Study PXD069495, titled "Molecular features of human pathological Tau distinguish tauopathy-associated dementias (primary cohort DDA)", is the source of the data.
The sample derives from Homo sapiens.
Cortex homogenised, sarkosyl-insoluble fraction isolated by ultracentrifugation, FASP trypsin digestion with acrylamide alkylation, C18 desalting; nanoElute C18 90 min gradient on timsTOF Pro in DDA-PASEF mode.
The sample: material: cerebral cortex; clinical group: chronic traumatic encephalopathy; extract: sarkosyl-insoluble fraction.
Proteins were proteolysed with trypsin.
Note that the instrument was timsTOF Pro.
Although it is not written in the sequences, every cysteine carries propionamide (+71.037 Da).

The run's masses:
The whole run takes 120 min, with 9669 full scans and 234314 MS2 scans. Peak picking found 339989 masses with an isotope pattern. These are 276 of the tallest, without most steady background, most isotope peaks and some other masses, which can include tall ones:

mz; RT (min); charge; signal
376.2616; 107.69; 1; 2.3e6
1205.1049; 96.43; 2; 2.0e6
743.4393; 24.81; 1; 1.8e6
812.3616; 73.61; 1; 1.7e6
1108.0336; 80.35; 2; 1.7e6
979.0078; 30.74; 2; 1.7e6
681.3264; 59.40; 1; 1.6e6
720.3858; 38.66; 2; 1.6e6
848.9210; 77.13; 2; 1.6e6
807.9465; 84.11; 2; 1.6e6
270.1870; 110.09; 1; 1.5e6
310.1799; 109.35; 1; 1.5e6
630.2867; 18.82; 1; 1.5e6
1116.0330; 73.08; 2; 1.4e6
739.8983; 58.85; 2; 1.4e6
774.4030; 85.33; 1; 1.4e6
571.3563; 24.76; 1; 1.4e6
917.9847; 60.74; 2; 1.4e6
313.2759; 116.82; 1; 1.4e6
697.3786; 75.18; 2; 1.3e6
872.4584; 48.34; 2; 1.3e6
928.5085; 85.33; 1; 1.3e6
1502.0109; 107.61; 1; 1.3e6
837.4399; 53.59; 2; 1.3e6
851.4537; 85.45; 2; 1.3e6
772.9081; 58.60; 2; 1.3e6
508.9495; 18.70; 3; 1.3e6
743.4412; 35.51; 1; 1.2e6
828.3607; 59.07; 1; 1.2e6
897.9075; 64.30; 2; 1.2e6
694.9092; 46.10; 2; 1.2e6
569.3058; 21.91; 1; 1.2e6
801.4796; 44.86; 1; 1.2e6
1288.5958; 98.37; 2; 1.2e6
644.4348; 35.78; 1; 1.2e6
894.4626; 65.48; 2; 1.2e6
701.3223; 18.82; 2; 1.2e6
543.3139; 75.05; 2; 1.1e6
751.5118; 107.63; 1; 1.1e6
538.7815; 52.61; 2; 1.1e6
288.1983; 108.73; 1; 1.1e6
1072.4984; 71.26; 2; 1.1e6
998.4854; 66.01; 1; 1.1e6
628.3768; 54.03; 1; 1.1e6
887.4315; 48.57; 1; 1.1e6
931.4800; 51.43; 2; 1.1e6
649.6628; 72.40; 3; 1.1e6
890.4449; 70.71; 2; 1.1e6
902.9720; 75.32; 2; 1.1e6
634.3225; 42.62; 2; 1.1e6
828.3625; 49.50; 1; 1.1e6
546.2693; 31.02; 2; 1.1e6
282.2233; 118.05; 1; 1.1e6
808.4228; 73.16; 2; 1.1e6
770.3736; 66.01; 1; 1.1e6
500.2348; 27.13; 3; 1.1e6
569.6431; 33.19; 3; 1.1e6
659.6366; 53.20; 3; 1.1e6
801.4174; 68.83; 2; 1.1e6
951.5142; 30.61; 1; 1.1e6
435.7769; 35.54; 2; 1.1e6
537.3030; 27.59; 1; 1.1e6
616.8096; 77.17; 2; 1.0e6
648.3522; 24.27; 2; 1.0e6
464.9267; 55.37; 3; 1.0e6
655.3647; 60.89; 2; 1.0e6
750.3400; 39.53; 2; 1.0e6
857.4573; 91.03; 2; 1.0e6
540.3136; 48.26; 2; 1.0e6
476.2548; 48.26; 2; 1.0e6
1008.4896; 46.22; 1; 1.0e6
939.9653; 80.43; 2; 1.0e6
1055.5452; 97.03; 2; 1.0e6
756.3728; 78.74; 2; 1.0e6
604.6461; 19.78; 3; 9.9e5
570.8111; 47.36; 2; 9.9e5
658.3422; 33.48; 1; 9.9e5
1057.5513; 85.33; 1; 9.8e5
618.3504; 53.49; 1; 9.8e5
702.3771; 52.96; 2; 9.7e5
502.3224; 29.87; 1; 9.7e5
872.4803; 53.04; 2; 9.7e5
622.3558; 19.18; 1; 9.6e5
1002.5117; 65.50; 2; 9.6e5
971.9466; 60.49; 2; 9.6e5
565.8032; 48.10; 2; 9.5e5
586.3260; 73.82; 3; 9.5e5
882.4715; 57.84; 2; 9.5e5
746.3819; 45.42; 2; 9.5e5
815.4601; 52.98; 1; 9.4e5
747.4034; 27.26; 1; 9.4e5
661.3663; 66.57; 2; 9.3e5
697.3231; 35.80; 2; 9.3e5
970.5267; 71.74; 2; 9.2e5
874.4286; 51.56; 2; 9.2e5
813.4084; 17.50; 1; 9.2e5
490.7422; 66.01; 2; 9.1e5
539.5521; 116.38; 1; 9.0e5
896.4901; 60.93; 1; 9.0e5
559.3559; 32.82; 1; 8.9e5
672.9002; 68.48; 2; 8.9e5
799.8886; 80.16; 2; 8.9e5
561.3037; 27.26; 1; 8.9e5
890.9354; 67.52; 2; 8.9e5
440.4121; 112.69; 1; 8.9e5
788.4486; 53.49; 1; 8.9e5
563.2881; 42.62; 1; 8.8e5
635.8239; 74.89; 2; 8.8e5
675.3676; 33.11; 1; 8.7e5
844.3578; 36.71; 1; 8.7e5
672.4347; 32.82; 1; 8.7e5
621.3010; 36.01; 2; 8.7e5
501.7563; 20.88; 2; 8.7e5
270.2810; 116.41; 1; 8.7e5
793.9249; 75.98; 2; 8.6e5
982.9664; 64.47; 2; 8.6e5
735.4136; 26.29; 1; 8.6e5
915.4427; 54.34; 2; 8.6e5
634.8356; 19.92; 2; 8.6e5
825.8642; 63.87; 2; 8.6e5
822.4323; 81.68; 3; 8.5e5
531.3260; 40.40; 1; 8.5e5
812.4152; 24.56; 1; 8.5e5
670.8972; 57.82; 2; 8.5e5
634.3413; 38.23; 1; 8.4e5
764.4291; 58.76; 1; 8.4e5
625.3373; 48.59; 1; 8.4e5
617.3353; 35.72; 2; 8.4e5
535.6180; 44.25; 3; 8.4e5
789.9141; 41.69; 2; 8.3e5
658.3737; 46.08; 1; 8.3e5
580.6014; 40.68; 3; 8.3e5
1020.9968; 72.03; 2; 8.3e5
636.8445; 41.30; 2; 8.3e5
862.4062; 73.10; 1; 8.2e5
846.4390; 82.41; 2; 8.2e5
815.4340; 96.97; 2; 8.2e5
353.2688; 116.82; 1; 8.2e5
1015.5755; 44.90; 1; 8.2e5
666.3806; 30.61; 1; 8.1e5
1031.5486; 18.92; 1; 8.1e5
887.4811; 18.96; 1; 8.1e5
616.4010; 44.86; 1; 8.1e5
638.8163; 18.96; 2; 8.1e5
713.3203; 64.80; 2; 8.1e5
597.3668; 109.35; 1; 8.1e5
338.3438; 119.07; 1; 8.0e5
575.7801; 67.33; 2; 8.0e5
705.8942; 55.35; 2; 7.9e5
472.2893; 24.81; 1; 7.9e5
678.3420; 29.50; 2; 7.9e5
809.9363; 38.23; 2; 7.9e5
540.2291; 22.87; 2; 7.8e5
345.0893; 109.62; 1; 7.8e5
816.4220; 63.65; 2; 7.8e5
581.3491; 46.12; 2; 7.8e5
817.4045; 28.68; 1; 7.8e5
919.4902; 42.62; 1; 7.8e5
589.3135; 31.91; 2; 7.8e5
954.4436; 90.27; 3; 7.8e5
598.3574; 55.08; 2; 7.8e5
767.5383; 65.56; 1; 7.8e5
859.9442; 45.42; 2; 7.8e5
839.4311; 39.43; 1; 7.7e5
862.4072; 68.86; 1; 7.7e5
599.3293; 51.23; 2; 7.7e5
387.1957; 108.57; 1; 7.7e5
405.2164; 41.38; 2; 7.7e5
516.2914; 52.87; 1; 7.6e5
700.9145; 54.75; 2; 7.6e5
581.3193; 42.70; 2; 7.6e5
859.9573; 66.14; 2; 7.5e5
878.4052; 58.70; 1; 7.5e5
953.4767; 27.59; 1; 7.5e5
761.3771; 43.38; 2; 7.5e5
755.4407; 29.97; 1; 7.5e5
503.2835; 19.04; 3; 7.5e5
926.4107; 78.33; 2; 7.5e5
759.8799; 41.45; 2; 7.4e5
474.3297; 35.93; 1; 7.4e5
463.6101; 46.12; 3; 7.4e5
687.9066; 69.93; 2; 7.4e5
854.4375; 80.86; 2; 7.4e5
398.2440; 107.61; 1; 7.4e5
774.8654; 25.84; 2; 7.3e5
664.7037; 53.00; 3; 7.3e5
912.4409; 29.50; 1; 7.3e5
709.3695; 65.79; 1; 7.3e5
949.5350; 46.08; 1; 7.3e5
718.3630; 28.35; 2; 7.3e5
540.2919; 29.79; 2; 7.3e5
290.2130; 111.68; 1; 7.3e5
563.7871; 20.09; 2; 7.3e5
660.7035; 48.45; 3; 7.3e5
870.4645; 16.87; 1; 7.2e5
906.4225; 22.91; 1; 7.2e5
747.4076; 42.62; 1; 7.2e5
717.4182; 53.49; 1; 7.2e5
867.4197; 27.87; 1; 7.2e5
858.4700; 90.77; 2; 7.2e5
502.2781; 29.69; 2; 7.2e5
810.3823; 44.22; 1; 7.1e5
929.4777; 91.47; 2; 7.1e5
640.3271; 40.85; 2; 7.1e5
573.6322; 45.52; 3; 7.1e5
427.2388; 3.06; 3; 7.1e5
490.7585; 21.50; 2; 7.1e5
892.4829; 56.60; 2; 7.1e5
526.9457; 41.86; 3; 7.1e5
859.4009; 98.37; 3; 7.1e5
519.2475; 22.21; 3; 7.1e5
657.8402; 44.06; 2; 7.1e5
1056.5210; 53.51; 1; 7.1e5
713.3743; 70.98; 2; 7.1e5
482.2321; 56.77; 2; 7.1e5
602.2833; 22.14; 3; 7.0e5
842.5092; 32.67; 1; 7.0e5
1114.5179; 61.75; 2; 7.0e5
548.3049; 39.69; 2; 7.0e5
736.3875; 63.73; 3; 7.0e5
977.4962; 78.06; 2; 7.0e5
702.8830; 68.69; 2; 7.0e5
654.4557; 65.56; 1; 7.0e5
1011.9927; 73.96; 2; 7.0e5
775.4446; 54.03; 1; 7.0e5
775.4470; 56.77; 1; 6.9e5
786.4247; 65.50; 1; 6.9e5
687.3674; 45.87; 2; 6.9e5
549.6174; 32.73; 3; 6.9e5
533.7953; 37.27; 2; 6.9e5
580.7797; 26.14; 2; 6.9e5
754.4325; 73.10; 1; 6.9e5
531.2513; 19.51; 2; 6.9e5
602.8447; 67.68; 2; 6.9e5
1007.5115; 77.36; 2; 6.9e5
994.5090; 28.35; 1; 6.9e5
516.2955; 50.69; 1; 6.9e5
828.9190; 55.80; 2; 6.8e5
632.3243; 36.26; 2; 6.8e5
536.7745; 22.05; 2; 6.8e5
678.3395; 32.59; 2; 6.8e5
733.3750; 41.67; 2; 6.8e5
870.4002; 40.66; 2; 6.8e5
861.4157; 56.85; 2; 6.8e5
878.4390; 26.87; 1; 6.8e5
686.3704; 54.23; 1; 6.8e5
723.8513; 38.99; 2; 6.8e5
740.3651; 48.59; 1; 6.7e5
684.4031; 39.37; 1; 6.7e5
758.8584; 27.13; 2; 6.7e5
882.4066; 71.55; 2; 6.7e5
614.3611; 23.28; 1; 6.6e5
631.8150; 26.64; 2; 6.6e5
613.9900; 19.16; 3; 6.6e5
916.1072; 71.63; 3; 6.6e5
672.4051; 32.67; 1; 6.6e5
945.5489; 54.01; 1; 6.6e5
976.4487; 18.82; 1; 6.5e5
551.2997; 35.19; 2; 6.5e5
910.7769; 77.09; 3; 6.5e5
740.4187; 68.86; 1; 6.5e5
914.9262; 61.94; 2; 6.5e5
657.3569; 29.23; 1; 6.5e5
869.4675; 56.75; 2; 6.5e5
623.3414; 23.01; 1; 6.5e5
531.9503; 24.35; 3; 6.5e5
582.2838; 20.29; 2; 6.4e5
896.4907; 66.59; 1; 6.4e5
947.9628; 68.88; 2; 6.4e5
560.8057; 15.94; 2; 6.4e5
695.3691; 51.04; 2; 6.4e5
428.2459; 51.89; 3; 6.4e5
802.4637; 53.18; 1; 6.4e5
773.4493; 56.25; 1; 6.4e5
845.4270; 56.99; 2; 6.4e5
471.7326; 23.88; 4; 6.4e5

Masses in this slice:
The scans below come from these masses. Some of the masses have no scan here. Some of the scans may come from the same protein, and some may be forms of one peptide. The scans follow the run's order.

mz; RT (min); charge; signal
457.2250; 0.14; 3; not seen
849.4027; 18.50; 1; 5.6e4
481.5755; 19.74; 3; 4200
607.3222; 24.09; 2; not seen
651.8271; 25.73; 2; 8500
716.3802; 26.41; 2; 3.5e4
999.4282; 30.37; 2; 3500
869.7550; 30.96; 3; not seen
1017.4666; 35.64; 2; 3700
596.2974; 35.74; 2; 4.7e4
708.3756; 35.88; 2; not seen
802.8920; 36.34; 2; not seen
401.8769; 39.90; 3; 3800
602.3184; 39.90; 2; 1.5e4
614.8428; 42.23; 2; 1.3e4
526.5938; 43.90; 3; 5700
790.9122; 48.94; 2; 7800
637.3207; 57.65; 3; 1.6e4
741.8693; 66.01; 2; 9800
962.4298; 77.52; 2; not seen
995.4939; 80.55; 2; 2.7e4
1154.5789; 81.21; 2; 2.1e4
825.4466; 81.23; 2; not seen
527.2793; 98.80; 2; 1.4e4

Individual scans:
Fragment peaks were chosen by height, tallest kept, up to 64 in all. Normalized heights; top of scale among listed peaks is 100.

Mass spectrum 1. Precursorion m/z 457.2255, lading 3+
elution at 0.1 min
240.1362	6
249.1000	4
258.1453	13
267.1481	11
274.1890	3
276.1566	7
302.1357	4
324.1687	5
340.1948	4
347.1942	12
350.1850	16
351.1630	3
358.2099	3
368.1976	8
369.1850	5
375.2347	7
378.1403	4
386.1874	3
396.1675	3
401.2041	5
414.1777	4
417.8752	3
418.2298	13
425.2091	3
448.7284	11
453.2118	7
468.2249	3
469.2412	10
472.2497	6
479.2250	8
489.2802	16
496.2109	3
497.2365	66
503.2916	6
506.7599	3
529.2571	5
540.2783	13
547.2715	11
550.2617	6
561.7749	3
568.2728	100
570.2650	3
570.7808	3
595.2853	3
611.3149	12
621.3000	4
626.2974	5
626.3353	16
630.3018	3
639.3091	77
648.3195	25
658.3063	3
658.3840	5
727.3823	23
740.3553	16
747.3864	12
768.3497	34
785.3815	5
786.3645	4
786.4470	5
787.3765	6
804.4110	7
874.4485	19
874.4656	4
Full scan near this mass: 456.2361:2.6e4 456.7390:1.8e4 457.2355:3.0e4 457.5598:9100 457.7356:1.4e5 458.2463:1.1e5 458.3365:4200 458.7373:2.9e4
Fragment matches: y2 (274.1890), y3-NH3 (358.2099), y3 (375.2347), y4-NH3 (472.2497), y4 (489.2802), b4 (496.2109), y9-H2O^2 (561.7749), y9^2 (570.7808), y10-NH3^2 (626.2974), y5 (626.3353), y6 (727.3823), y7 (874.4485)
Peptide candidates: {"TQEHFTHNTVR": "probable"}

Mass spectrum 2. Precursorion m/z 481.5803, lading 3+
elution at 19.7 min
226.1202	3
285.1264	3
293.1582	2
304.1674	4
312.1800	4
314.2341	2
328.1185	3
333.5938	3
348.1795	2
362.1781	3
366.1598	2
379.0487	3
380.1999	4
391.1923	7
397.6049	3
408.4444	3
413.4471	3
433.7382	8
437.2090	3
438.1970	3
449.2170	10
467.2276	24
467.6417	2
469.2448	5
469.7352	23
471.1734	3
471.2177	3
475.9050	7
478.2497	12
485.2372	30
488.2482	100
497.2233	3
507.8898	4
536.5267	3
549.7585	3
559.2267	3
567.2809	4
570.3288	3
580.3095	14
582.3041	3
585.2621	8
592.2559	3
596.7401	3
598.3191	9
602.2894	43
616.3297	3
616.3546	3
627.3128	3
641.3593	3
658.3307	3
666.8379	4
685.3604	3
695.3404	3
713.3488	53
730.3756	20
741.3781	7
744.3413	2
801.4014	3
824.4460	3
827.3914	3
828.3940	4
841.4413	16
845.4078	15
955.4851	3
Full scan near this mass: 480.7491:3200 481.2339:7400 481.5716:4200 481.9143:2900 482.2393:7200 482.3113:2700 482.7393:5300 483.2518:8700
Fragment matches: b3-H2O (293.1582), y2 (304.1674), b4-H2O (380.1999), y3 (391.1923), b5-H2O (467.2276), b9-H2O^2 (469.2448), b9-NH3^2 (469.7352), y4-NH3 (471.2177), precursor-NH3^3 (475.9050), b9^2 (478.2497), b5 (485.2372), y4 (488.2482), a6 (570.3288), b6-H2O (580.3095), y5-NH3 (585.2621), b6 (598.3191), y5 (602.2894), b7-H2O (695.3404), b7 (713.3488), y6 (730.3756), y7-H2O (827.3914), y7-NH3 (828.3940), b8 (841.4413), y7 (845.4078), b9 (955.4851)
Peptide candidates: {"QS[-18.0106]LSSIDKNPSER": "possible", "QSLS[-18.0106]SIDKNPSER": "unlikely", "QSLSS[-18.0106]IDKNPSER": "unlikely"}
Same sequence; the site is what is uncertain.

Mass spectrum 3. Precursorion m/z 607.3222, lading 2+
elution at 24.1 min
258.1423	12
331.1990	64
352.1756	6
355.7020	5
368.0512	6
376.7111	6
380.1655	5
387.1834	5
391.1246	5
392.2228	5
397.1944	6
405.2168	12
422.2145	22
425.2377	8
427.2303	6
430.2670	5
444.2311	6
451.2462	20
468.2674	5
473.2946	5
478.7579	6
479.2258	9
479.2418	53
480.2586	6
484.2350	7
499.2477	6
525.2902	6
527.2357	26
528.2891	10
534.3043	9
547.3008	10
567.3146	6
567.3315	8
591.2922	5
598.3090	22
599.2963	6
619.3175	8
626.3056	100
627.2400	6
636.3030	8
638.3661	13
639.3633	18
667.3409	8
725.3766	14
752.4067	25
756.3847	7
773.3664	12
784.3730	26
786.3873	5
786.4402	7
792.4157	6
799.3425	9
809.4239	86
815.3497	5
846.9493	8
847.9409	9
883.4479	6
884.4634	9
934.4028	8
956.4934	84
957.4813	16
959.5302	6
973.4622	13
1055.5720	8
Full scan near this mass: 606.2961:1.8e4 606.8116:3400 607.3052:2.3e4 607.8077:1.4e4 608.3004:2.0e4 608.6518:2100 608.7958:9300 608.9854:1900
Fragment matches: b3 (258.1423), y3 (331.1990), y8^2 (376.7111), b4 (405.2168), y4 (430.2670), b5-H2O (444.2311), y10^2 (478.7579), y11^2 (528.2891), y5 (567.3315), precursor-H2O^2 (598.3090), y6 (638.3661), y8 (752.4067), a9 (756.3847), b9 (784.3730), y9-NH3 (792.4157), y9 (809.4239), b10 (883.4479), y10 (956.4934), y11 (1055.5720)
Peptide candidates: {"SAVFGGGAHVPSK": "confident"}

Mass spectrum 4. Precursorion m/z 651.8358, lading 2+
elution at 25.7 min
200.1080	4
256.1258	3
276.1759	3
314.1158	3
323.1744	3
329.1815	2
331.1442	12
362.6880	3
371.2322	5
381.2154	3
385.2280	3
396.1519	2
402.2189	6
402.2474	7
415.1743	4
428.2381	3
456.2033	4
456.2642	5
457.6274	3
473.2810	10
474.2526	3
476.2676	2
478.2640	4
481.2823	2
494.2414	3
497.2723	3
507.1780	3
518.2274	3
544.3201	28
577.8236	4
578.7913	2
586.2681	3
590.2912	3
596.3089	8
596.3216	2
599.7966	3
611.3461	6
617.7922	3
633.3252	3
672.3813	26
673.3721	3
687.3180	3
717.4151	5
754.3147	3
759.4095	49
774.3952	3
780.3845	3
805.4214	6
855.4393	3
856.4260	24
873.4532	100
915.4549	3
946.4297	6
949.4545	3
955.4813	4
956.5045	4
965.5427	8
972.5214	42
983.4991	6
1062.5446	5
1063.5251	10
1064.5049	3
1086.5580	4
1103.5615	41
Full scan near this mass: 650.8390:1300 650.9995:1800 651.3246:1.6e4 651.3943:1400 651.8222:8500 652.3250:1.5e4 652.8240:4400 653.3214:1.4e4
Fragment matches: b3-NH3 (314.1158), b3 (331.1442), y3 (402.2474), y4 (473.2810), y5 (544.3201), y6 (672.3813), y7 (759.4095), y8-H2O (855.4393), y8-NH3 (856.4260), y8 (873.4532), y9 (972.5214), y10 (1103.5615)
Peptide candidates: {"AQMVNSQAANIR": "confident"}

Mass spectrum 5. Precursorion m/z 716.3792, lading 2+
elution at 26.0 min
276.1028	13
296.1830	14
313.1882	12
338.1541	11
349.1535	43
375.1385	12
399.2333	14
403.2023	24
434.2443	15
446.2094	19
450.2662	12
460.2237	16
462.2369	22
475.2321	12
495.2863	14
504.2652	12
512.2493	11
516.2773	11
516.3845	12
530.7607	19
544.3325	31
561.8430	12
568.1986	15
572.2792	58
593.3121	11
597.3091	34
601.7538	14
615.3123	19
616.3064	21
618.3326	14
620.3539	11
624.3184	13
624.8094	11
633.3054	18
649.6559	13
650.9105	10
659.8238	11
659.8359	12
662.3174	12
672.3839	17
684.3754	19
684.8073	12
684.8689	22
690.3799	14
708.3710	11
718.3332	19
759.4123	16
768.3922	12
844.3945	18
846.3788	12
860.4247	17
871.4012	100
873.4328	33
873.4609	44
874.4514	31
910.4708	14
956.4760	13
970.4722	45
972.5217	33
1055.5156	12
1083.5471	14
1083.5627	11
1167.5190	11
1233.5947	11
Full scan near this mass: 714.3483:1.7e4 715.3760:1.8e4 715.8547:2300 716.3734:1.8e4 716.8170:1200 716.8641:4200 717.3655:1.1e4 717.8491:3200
Compared with scan 4, this peptide measures about 129.09 Da heavier. The peaks in common include scan 4's y5, y6, y7, y8 and y9. Moved by the same mass: scan 4's b3 to 460.2237 (b4 here).
Fragment matches: b3 (313.1882), int AQM[+15.9949]V (446.2094), b4 (460.2237), y5 (544.3325), y11-H2O^2 (615.3123), y11^2 (624.3184), y12^2 (659.8359), y6 (672.3839), precursor-CH4SO^2 (684.3754), y7 (759.4123), b8-NH3 (871.4012), y8 (873.4609), y9 (972.5217)
Peptide candidates: {"IAQM[+15.9949]VNSQAANIR": "confident"}

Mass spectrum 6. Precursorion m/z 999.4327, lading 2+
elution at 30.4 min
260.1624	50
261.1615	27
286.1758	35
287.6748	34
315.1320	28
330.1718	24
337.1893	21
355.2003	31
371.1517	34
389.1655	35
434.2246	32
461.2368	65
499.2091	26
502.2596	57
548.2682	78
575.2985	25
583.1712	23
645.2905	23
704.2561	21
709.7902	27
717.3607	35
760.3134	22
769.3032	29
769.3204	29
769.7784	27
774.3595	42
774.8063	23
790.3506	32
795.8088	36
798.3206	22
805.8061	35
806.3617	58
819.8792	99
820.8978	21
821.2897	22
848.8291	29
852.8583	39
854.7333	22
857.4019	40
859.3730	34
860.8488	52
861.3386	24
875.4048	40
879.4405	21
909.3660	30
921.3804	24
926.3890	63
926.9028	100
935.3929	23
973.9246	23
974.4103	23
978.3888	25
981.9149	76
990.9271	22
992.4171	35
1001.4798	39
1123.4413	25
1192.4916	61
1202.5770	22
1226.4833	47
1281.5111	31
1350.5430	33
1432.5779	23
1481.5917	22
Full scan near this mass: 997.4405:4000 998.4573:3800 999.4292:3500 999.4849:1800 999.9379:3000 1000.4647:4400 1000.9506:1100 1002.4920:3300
Fragment matches: y2 (260.1624), b3 (286.1758), b4-H2O (355.2003), y4 (461.2368), b5 (502.2596), y5 (548.2682), y6-NH3 (645.2905), b8 (774.3595), y8 (806.3617), b9-H2O (857.4019), b9 (875.4048), y9 (921.3804), precursor-NH3^2 (990.9271), y11 (1123.4413), b12 (1192.4916), y13 (1281.5111), b15-H2O (1432.5779)
Peptide candidates: {"ALTSETNGTDSN[+0.9840]GSNSSNIQ": "probable"}

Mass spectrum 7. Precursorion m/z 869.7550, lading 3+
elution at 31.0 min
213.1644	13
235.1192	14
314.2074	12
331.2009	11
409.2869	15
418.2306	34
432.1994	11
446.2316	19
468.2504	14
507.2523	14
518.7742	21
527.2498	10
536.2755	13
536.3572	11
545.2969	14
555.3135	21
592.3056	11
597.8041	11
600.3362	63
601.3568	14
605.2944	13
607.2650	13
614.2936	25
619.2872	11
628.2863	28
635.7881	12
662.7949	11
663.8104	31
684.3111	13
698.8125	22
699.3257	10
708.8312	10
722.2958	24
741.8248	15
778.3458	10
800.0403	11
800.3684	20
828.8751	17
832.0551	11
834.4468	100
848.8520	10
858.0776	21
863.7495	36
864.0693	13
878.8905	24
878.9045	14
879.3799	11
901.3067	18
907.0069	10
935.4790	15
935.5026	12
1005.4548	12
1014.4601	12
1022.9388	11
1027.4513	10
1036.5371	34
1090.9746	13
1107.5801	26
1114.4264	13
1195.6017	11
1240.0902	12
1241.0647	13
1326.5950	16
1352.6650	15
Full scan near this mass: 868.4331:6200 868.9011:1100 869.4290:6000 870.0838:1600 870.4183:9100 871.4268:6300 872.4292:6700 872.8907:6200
Fragment matches: int PH (235.1192), b3 (314.2074), y3 (331.2009), b4-H2O (409.2869), y9^2 (468.2504), y10^2 (518.7742), y11-H2O^2 (545.2969), y12^2 (597.8041), y6 (600.3362), b11-H2O^2 (619.2872), b11^2 (628.2863), b12^2 (663.8104), b14-H2O^2 (741.8248), y24^3 (832.0551), y8 (834.4468), precursor-H2O^3 (863.7495), precursor-NH3^3 (864.0693), y9 (935.5026), y10 (1036.5371), y21^2 (1090.9746), y11 (1107.5801), b12 (1326.5950), y14 (1352.6650)
Peptide candidates: {"IVTIHECDSGEASSATTPHPATSPK": "probable"}

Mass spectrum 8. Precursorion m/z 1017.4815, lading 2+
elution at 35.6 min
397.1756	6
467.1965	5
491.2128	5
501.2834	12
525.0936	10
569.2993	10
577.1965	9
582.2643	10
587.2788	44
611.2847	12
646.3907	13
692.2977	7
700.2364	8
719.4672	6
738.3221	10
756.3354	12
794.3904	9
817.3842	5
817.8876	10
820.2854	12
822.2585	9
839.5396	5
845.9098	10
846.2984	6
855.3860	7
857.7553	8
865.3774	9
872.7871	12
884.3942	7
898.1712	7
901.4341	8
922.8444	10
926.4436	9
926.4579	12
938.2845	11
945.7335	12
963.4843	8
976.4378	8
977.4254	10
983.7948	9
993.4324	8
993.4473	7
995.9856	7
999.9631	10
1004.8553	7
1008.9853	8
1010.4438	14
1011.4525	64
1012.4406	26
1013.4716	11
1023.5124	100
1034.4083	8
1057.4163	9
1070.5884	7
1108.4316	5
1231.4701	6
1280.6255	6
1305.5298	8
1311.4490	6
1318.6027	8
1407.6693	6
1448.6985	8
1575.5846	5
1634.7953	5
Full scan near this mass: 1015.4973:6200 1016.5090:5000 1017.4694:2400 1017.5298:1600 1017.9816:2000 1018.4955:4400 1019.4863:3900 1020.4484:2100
Fragment matches: y5 (587.2788), y14^2 (817.3842), y14^2 M+1 (817.8876), y15^2 (845.9098), b10-H2O (865.3774), y8 (926.4579), b11-H2O (993.4324), b11 (1011.4525), y9 (1023.5124), y12 (1407.6693)
Peptide candidates: {"GAGSAGPEQQQPPLEPDAER": "probable"}

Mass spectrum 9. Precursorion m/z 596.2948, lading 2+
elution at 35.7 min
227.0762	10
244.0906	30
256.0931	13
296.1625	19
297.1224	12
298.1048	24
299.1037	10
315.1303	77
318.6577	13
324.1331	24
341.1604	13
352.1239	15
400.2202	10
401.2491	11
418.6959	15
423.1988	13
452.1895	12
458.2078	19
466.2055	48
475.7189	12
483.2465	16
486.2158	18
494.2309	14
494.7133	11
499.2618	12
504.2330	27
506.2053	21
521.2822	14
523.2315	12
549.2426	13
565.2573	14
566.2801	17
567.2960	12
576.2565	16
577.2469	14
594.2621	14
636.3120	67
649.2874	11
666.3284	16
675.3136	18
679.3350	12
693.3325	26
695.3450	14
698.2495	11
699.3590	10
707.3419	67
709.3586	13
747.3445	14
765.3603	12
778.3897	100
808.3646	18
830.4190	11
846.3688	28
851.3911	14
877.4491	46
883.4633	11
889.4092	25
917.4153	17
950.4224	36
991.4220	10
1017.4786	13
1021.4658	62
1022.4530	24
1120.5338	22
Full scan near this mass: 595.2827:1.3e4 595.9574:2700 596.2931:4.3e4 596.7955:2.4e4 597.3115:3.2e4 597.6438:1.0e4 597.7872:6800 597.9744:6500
Fragment matches: b2 (244.0906), b3-H2O (297.1224), b3-NH3 (298.1048), b3 (315.1303), y4-NH3 (504.2330), b6-H2O (566.2801), y6 (707.3419), y8 (877.4491), b10 (1017.4786)
Peptide candidates: {"NEAGIVSCTAR": "probable"}

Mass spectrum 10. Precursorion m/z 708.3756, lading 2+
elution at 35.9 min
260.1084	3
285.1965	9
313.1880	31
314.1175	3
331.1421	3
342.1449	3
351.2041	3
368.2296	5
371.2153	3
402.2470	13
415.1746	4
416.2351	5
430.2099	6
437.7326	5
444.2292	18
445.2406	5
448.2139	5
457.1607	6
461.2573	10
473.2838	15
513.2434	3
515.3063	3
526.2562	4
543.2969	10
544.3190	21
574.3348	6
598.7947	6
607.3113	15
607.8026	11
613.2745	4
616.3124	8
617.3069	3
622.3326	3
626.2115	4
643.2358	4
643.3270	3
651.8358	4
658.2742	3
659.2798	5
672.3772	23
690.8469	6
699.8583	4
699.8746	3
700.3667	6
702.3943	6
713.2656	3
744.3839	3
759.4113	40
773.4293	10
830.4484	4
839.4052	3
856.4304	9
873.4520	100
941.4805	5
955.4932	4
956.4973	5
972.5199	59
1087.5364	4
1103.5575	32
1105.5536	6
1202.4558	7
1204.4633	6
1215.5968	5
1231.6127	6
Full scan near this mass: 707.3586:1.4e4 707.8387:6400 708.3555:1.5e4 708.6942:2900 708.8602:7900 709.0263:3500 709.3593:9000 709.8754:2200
Compared with scan 5, this peptide measures about 16.01 Da lighter. Shared peaks include that scan's b3, y5, y6, y7, y8 and y9. Shifted by that mass, divided by the ion's charge: scan 5's y11^2 to 616.3124, y12^2 to 651.8358.
Fragment matches: int QM (260.1084), a3 (285.1965), b3 (313.1880), int AQM (331.1421), y3 (402.2470), a4 (416.2351), int AQMV (430.2099), b4 (444.2292), y4 (473.2838), b5 (543.2969), y5 (544.3190), y11-H2O^2 (607.3113), y11-NH3^2 (607.8026), y11^2 (616.3124), y12-NH3^2 (643.3270), y12^2 (651.8358), y6 (672.3772), precursor-NH3^2 (699.8583), b7 (744.3839), y7 (759.4113), y8-NH3 (856.4304), y8 (873.4520), y9-NH3 (955.4932), y9-NH3 M+1 (956.4973), y9 (972.5199), y10 (1103.5575), y11 (1231.6127)
Peptide candidates: {"IAQMVNSQAANIR": "confident"}

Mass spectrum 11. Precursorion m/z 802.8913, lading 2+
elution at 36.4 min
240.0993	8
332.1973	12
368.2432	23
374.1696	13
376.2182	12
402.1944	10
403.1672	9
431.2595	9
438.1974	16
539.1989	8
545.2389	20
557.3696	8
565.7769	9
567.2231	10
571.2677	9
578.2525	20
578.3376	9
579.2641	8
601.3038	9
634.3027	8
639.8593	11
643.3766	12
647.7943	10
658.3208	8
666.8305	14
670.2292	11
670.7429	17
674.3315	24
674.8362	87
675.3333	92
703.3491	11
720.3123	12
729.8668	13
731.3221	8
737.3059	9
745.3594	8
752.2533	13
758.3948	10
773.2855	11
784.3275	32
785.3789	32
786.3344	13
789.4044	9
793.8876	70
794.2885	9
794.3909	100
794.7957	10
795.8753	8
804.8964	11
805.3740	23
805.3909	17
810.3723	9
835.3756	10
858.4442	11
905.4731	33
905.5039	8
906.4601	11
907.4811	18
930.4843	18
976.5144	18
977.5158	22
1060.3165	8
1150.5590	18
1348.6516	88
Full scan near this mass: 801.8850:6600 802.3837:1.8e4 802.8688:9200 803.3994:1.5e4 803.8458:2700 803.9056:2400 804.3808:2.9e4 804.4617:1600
Fragment matches: b2-NH3 (240.0993), y3 (332.1973), int PEF (374.1696), y4 (431.2595), b4-NH3 (438.1974), int PTCAT (545.2389), y5 (578.3376), int PEFVQ (601.3038), int PEFVQG (658.3208), y12^2 (674.8362), y12^2 M+1 (675.3333), y13-H2O^2 (729.8668), b7-NH3 (784.3275), precursor-H2O^2 (793.8876), precursor-NH3^2 (794.3909), y8 (905.4731), y9 (976.5144), y9 M+1 (977.5158), y10 (1150.5590), y12 (1348.6516)
Peptide candidates: {"QQPTCATPEFVQGK": "confident"}

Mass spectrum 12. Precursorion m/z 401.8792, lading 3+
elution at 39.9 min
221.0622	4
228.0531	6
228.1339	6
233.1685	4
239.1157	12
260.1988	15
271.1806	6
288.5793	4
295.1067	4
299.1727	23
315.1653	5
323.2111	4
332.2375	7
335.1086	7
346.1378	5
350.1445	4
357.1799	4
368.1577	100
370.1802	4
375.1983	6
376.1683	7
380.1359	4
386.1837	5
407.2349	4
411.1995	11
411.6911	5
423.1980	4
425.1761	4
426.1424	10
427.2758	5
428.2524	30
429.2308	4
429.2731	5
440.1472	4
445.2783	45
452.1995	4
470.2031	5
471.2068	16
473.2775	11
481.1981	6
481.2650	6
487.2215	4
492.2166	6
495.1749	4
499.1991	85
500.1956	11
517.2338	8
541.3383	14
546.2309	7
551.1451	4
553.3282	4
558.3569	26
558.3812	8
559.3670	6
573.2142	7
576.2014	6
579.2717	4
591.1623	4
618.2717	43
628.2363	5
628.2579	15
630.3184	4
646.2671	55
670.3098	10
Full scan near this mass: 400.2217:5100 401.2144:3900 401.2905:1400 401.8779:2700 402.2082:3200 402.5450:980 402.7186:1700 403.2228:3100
Fragment matches: int IN (228.1339), b2 (239.1157), y2 (260.1988), int INA (299.1727), b3-H2O (350.1445), b3 (368.1577), y4-NH3 (428.2524), y4 (445.2783), a4 (471.2068), b4 (499.1991), y5-NH3 (541.3383), a5 (618.2717), b5-H2O (628.2579), b5 (646.2671)
Peptide candidates: {"THEMFINAIK": "confident"}

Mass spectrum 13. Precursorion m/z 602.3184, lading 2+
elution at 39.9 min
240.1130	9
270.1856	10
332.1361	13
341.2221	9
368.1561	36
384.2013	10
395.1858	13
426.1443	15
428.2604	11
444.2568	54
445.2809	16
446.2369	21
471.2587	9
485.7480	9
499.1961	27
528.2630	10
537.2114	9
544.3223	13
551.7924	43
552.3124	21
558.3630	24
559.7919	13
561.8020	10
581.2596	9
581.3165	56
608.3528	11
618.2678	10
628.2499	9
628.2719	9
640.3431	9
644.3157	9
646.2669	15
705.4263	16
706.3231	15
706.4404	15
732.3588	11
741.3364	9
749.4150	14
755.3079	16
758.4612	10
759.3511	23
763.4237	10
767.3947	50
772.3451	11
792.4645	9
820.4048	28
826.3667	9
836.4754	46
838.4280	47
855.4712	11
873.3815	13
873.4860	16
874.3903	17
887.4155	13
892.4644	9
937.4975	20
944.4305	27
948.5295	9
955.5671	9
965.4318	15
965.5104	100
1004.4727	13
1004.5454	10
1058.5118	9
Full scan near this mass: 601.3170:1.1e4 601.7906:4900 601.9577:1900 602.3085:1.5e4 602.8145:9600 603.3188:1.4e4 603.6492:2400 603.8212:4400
Same neutral mass as scan 12, at another charge and at about the same time. The peaks in common include that scan's b3, b4, b5 and y4.
Fragment matches: b3 (368.1561), y4 (445.2809), int FINA (446.2369), b4 (499.1961), y9^2 (551.7924), y5 (558.3630), a5 (618.2678), b5-H2O (628.2499), b5 (646.2669), y6 (705.4263), b6-H2O (741.3364), b6 (759.3511), y7 (836.4754), b7 (873.3815), b8 (944.4305), y8 (965.5104)
Peptide candidates: {"THEMFINAIK": "confident"}

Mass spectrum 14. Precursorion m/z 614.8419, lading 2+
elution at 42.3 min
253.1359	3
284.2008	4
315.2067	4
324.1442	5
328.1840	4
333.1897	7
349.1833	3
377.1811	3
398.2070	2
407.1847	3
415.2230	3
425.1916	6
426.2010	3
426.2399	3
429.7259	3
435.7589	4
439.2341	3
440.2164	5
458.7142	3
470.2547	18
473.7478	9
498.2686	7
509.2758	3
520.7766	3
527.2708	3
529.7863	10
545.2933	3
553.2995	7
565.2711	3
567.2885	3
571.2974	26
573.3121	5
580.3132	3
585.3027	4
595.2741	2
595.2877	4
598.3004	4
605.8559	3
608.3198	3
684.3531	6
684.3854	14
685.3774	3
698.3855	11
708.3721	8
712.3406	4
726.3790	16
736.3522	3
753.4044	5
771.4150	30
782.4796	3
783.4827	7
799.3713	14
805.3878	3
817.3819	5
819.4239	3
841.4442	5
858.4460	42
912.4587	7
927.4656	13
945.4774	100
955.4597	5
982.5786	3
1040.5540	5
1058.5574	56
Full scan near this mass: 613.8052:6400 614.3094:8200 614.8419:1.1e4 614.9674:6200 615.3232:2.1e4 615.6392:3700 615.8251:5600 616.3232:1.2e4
Fragment matches: b3 (284.2008), int HW (324.1442), y2 (333.1897), int THW-H2O (407.1847), int THW (425.1916), y7^2 (429.7259), y3 (470.2547), y9-H2O^2 (520.7766), y9^2 (529.7863), b6 (545.2933), y4 (571.2974), y5 (684.3854), y6-H2O (753.4044), y6 (771.4150), y7 (858.4460), y8-H2O (927.4656), y8 (945.4774), y9-H2O (1040.5540), y9 (1058.5574)
Peptide candidates: {"AVLSSSLTHWK": "confident"}

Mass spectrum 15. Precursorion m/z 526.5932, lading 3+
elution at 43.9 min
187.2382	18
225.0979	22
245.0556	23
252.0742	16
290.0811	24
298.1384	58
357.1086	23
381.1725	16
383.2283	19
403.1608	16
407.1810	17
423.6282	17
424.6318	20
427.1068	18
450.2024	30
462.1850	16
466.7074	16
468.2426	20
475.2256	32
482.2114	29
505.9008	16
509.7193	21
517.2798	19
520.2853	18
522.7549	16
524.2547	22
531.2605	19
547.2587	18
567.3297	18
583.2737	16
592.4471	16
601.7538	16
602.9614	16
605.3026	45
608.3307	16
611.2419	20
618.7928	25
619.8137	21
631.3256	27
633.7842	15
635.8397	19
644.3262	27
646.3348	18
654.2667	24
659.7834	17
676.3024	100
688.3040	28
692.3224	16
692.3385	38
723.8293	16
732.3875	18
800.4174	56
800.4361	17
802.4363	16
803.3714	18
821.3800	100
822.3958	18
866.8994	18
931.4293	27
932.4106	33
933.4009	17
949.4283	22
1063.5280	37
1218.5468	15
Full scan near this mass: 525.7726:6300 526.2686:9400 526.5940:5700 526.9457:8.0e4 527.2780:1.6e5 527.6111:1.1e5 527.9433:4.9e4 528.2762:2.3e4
Fragment matches: y8-NH3^2 (466.7074), y4 (468.2426), y8^2 (475.2256), y9-H2O^2 (522.7549), b9-NH3^2 (547.2587), y5 (605.3026), y10^2 (618.7928), y11^2 (676.3024), y6 (692.3385), y12-H2O^2 (723.8293), y7-H2O (803.3714), y7 (821.3800), y8-H2O (931.4293), y8-NH3 (932.4106), y8 (949.4283), y10-H2O (1218.5468)
Peptide candidates: {"LLDCLQESHSFSK": "confident"}

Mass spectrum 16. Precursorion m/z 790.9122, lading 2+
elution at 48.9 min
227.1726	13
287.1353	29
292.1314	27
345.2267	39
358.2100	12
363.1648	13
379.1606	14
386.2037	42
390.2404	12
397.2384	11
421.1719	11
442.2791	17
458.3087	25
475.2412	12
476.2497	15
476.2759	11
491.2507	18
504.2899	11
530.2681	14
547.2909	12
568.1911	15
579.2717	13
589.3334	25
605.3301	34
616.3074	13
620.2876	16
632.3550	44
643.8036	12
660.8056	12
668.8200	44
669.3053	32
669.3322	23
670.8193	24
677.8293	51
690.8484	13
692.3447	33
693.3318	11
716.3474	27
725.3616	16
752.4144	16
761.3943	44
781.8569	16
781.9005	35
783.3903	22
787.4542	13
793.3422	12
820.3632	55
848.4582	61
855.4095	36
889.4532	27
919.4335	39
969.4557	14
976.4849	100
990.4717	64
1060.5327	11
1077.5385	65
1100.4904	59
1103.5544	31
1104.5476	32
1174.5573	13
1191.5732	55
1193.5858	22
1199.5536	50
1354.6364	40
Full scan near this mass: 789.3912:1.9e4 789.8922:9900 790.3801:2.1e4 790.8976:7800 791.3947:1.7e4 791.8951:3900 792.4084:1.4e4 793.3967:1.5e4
Fragment matches: b2 (227.1726), y3 (345.2267), int YNT (379.1606), b3 (390.2404), y4 (458.3087), b4 (504.2899), y9-H2O^2 (530.2681), b5 (605.3301), y5 (632.3550), y11-H2O^2 (668.8200), y11-NH3^2 (669.3053), y11^2 (677.8293), y12-H2O^2 (725.3616), y6 (761.3943), precursor-H2O^2 (781.9005), y7 (889.4532), y8 (976.4849), y9 (1077.5385), y10-NH3 (1174.5573), y10 (1191.5732), y11 (1354.6364)
Peptide candidates: {"ILYNTSQECLAVR": "confident"}
Further peaks fit a co-eluting peptide: IAYQLAVEAESEQK (2+), giving b4 (476.2497), b5 (589.3334), y5 (620.2876), y7 (820.3632), y8 (919.4335), y9 (990.4717), y10 (1103.5544)

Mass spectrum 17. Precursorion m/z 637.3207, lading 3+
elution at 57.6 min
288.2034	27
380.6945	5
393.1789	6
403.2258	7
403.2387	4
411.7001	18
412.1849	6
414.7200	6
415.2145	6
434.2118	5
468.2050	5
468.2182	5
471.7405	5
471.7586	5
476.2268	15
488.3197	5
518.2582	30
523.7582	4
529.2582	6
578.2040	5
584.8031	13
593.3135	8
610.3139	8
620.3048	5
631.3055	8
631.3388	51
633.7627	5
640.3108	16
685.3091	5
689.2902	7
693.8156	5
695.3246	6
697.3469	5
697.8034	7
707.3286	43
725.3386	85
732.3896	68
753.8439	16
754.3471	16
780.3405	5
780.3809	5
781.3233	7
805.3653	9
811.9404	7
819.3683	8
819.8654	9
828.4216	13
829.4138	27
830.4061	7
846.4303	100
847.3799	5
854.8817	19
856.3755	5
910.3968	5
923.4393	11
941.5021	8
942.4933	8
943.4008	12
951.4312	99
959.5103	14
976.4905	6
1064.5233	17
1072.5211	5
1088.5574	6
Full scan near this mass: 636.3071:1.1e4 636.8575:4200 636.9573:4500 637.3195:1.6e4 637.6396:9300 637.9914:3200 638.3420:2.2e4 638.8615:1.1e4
Fragment matches: y2 (288.2034), y3 (403.2258), b8^2 (411.7001), y7-H2O^2 (414.7200), b4 (468.2050), y8-NH3^2 (471.7405), b9^2 (476.2268), y4 (518.2582), b10-H2O^2 (523.7582), y10-NH3^2 (584.8031), y10^2 (593.3135), b6-H2O (620.3048), precursor-H2O^3 (631.3055), y5 (631.3388), b12^2 (640.3108), a7 (697.3469), b7-H2O (707.3286), b7 (725.3386), y6 (732.3896), y7-H2O (828.4216), y7-NH3 (829.4138), y7 (846.4303), a9 (923.4393), y8-H2O (941.5021), y8-NH3 (942.4933), b9 (951.4312), y8 (959.5103), b10 (1064.5233), y9 (1088.5574)
Peptide candidates: {"CVHGGLSPEINTLDDIR": "confident"}

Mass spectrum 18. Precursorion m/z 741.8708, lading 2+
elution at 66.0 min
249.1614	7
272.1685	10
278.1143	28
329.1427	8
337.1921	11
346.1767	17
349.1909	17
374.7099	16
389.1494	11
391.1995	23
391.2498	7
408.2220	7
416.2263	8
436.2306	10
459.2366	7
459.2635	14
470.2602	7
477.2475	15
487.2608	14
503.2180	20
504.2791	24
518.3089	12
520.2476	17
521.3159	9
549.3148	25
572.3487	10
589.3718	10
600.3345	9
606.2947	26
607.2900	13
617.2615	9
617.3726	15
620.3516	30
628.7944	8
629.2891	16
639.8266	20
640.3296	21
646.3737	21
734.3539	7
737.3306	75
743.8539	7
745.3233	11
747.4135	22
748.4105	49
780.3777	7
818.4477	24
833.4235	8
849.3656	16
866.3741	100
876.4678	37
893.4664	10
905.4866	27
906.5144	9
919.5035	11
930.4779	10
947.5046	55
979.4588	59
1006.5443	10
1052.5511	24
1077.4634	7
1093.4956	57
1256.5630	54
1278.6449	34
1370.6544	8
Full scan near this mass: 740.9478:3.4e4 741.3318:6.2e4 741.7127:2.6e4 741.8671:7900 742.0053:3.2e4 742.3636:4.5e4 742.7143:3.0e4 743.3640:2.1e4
Fragment matches: y3 (349.1909), int MEQ (389.1494), int LYN (391.1995), y4-H2O (459.2366), y4 (477.2475), b4-NH3 (487.2608), int LEME (503.2180), b4 (504.2791), a5 (589.3718), b5-NH3 (600.3345), y5 (606.2947), b5 (617.3726), y10^2 (628.7944), y6 (737.3306), y7 (866.3741), y8 (979.4588), y9 (1093.4956), y10 (1256.5630)
Peptide candidates: {"LLYNLEMEQMAK": "confident"}
Further peaks fit a co-eluting peptide: ALHNLAQQAPEFSATQVFPR (3+), giving b4 (436.2306), y4 (518.3089), b5 (549.3148), b6 (620.3516), y6 (747.4135), b7 (748.4105), y7 (818.4477), b8 (876.4678), y8 (905.4866), b9 (947.5046), y9 (1052.5511), y11 (1278.6449)

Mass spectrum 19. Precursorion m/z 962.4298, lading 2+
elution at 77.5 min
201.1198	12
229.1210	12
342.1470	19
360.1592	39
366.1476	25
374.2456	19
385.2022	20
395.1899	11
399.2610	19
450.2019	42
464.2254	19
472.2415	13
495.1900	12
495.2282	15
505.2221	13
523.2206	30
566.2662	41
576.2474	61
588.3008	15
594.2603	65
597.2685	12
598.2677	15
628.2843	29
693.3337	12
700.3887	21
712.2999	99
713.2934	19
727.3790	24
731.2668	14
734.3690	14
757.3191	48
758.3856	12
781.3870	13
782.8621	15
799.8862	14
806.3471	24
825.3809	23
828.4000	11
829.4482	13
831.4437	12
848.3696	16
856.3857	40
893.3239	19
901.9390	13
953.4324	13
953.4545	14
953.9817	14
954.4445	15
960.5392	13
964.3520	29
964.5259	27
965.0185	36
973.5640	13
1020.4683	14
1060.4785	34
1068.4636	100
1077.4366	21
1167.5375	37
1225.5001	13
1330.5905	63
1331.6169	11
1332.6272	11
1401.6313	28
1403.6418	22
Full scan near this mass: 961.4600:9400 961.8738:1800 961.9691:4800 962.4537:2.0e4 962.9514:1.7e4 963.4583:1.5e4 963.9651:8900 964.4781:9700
Fragment matches: a2 (201.1198), b2 (229.1210), b3-H2O (342.1470), b3 (360.1592), int MYA (366.1476), y3 (450.2019), a4 (495.2282), b4 (523.2206), a5 (566.2662), b5-H2O (576.2474), b5 (594.2603), y4 (597.2685), y5 (712.2999), b6 (757.3191), y12^2 (782.8621), y6 (825.3809), y13^2 (848.3696), b7 (856.3857), y7 (953.4324), y8 (1068.4636), y9 (1167.5375), y10 (1330.5905), y11 (1401.6313)
Peptide candidates: {"EVMYAYVDQLDFCEK": "confident"}

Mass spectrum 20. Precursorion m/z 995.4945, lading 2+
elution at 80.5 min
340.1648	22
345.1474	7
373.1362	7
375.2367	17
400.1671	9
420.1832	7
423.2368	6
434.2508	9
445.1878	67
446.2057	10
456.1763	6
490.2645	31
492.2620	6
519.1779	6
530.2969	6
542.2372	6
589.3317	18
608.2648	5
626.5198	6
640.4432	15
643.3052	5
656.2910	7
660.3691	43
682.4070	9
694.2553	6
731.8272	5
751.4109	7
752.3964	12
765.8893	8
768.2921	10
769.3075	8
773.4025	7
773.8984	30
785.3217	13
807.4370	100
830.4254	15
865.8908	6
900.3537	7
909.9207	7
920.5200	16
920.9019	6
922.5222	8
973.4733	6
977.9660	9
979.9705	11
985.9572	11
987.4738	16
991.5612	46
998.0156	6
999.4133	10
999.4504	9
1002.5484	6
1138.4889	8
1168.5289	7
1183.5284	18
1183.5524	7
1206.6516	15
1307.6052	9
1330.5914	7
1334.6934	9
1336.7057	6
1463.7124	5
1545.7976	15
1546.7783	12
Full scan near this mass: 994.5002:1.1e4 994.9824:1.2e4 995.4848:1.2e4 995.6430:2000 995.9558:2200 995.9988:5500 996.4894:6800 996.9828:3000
Fragment matches: y3 (375.2367), b4 (445.1878), int PNED (456.1763), y4 (490.2645), b5 (542.2372), y5 (589.3317), b6 (656.2910), y6 (660.3691), b7-NH3 (768.2921), y14^2 (773.4025), b7 (785.3217), y7 (807.4370), y15^2 (830.4254), b8 (900.3537), y8 (920.5200), y9 (991.5612), b9 (999.4133), b11 (1183.5524), y12 (1334.6934), y14 (1545.7976)
Peptide candidates: {"VGCNPNEDVAIFAVDSLR": "confident"}

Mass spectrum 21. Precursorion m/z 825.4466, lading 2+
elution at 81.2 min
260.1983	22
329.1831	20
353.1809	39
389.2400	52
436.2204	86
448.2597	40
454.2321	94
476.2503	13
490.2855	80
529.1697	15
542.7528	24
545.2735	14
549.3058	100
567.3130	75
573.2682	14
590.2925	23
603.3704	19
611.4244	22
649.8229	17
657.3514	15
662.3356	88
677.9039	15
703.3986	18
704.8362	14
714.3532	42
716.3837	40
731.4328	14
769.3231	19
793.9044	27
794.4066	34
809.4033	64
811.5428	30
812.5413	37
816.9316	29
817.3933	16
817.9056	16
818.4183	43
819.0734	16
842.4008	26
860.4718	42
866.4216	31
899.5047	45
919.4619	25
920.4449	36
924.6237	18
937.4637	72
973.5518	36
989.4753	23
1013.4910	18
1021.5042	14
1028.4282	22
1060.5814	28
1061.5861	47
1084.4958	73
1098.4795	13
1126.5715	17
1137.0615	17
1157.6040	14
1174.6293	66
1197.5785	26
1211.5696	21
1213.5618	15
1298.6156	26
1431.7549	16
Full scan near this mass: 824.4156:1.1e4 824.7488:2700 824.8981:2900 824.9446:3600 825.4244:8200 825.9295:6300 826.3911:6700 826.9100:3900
Fragment matches: y3 (389.2400), b5 (476.2503), y4 (490.2855), b6-NH3 (573.2682), b6 (590.2925), y5 (603.3704), y13^2 (716.3837), y6 (731.4328), precursor-NH3^2 (816.9316), y7 (860.4718), b9 (919.4619), y8 (973.5518), y9 (1060.5814), y10-NH3 (1157.6040), y10 (1174.6293), y13 (1431.7549)
Peptide candidates: {"AFSGLNSLEQLTLEK": "confident"}

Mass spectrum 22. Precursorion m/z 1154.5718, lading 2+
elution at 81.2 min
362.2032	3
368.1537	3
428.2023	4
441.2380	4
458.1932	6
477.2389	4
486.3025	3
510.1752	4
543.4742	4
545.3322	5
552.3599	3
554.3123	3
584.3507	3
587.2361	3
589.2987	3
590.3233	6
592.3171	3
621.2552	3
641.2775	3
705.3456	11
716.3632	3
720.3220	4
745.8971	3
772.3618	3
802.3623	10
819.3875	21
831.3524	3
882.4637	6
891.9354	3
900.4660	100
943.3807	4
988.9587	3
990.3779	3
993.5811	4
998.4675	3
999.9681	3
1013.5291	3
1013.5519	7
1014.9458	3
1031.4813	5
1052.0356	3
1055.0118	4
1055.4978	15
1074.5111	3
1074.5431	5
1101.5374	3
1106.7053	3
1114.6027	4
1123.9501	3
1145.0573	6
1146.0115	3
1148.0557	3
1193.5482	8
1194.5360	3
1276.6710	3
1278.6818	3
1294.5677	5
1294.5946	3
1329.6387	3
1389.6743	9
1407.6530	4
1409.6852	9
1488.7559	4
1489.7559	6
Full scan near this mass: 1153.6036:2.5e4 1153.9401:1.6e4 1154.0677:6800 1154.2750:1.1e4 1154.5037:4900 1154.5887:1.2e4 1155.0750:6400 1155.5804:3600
Fragment matches: b3 (362.2032), int TIPE (441.2380), b4 (477.2389), y5 (545.3322), int PNYTI (589.2987), b5 (590.3233), int PEEGDI (641.2775), b6 (705.3456), b7-NH3 (802.3623), b7 (819.3875), y8-H2O (882.4637), y8 (900.4660), y9 (1013.5519), y18^2 (1055.0118), y10 (1114.6027), precursor-H2O^2 (1145.0573), b10 (1193.5482), b11 (1294.5946), b12-H2O (1389.6743), y13 (1488.7559), y13 M+1 (1489.7559)
Peptide candidates: {"VVYDLDNPNYTIPEEGDILK with an M+1 precursor": "likely", "VVYDLDNPN[+0.9840]YTIPEEGDILK": "unlikely"}
A deamidated peptide is hard to tell from a heavier isotope of the unmodified one.

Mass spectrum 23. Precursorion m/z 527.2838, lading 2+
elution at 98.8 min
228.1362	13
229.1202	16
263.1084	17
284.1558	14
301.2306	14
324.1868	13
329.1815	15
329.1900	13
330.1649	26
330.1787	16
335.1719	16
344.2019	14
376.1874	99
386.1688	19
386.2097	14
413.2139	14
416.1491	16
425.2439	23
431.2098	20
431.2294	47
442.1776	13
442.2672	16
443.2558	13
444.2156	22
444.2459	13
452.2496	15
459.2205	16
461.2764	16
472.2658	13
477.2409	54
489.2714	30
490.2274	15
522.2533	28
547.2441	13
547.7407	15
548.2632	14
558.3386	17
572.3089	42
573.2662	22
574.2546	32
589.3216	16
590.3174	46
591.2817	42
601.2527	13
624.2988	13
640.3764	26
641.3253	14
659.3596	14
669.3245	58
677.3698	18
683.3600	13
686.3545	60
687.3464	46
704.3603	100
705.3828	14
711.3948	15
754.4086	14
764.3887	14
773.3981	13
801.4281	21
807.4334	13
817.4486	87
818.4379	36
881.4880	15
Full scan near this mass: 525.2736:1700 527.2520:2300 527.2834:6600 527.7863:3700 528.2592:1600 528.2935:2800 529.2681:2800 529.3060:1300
Fragment matches: none made
Peptide candidates: unassigned

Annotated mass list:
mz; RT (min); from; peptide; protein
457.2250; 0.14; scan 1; TQEHFTHNTVR; PPP3CA
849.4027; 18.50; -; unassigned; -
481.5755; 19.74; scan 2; QS[-18.0106]LSSIDKNPSER (uncertain); ARFGEF2, if the peptide is right
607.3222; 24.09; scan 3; SAVFGGGAHVPSK; DMXL1
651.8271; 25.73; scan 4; AQMVNSQAANIR; ARFGEF2 (or a close relative)
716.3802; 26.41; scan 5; IAQM[+15.9949]VNSQAANIR; ARFGEF2 (or a close relative)
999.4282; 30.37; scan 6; ALTSETNGTDSN[+0.9840]GSNSSNIQ; PPP3CA
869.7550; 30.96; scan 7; IVTIHECDSGEASSATTPHPATSPK; CBARP
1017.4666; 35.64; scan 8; GAGSAGPEQQQPPLEPDAER; CBARP
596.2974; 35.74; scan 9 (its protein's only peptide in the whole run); NEAGIVSCTAR; MYPN (or a close relative) (rests on one peptide)
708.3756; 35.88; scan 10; IAQMVNSQAANIR; ARFGEF2 (or a close relative)
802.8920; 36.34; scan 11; QQPTCATPEFVQGK; LINGO1
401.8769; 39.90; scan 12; THEMFINAIK; ARFGEF2
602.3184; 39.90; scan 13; THEMFINAIK; ARFGEF2
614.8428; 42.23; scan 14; AVLSSSLTHWK; LAMTOR1
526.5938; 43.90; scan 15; LLDCLQESHSFSK; ARFGEF2
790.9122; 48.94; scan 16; ILYNTSQECLAVR; AGTPBP1
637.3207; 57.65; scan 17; CVHGGLSPEINTLDDIR; PPP3CA
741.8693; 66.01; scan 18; LLYNLEMEQMAK; ARFGEF2 (or a close relative)
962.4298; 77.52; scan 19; EVMYAYVDQLDFCEK; ARFGEF2
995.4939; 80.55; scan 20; VGCNPNEDVAIFAVDSLR; ARFGEF2 (or a close relative)
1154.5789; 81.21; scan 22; VVYDLDNPNYTIPEEGDILK with an M+1 precursor (uncertain); AGTPBP1
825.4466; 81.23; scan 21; AFSGLNSLEQLTLEK; LINGO1
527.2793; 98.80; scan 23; unassigned; -

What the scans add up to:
- Scans 1, 6 and 17: 3 peptides of Protein phosphatase 3 catalytic subunit alpha (PPP3CA, Q08209). These scans cover residues 197-213, 244-254 and 502-521 of its 521 residues.
- Scans 4, 5, 10, 12, 13, 15, 18, 19 and 20: 7 peptides of Brefeldin A-inhibited guanine nucleotide-exchange protein 2 (ARFGEF2, Q9Y6D5). These scans cover residues 424-433, 706-720, 854-865, 1145-1162, 1207-1219 and 1614-1626 of its 1785 residues. 4 of the peptides could also come from a close relative. Scan 2 may belong here too.
- Scans 7 and 8: 2 peptides of Voltage-dependent calcium channel beta subunit-associated regulatory protein (CBARP, Q8N350). These scans cover residues 178-202 and 404-423 of its 705 residues.
- Scans 11 and 21: 2 peptides of Leucine-rich repeat and immunoglobulin-like domain-containing nogo receptor-interacting protein 1 (LINGO1, Q96FE5). These scans cover residues 186-200 and 392-405 of its 620 residues.
- Scans 16 and 22: 2 peptides of Cytosolic carboxypeptidase 1 (AGTPBP1, Q9UPW5). These scans cover residues 297-309 and 692-711 of its 1226 residues.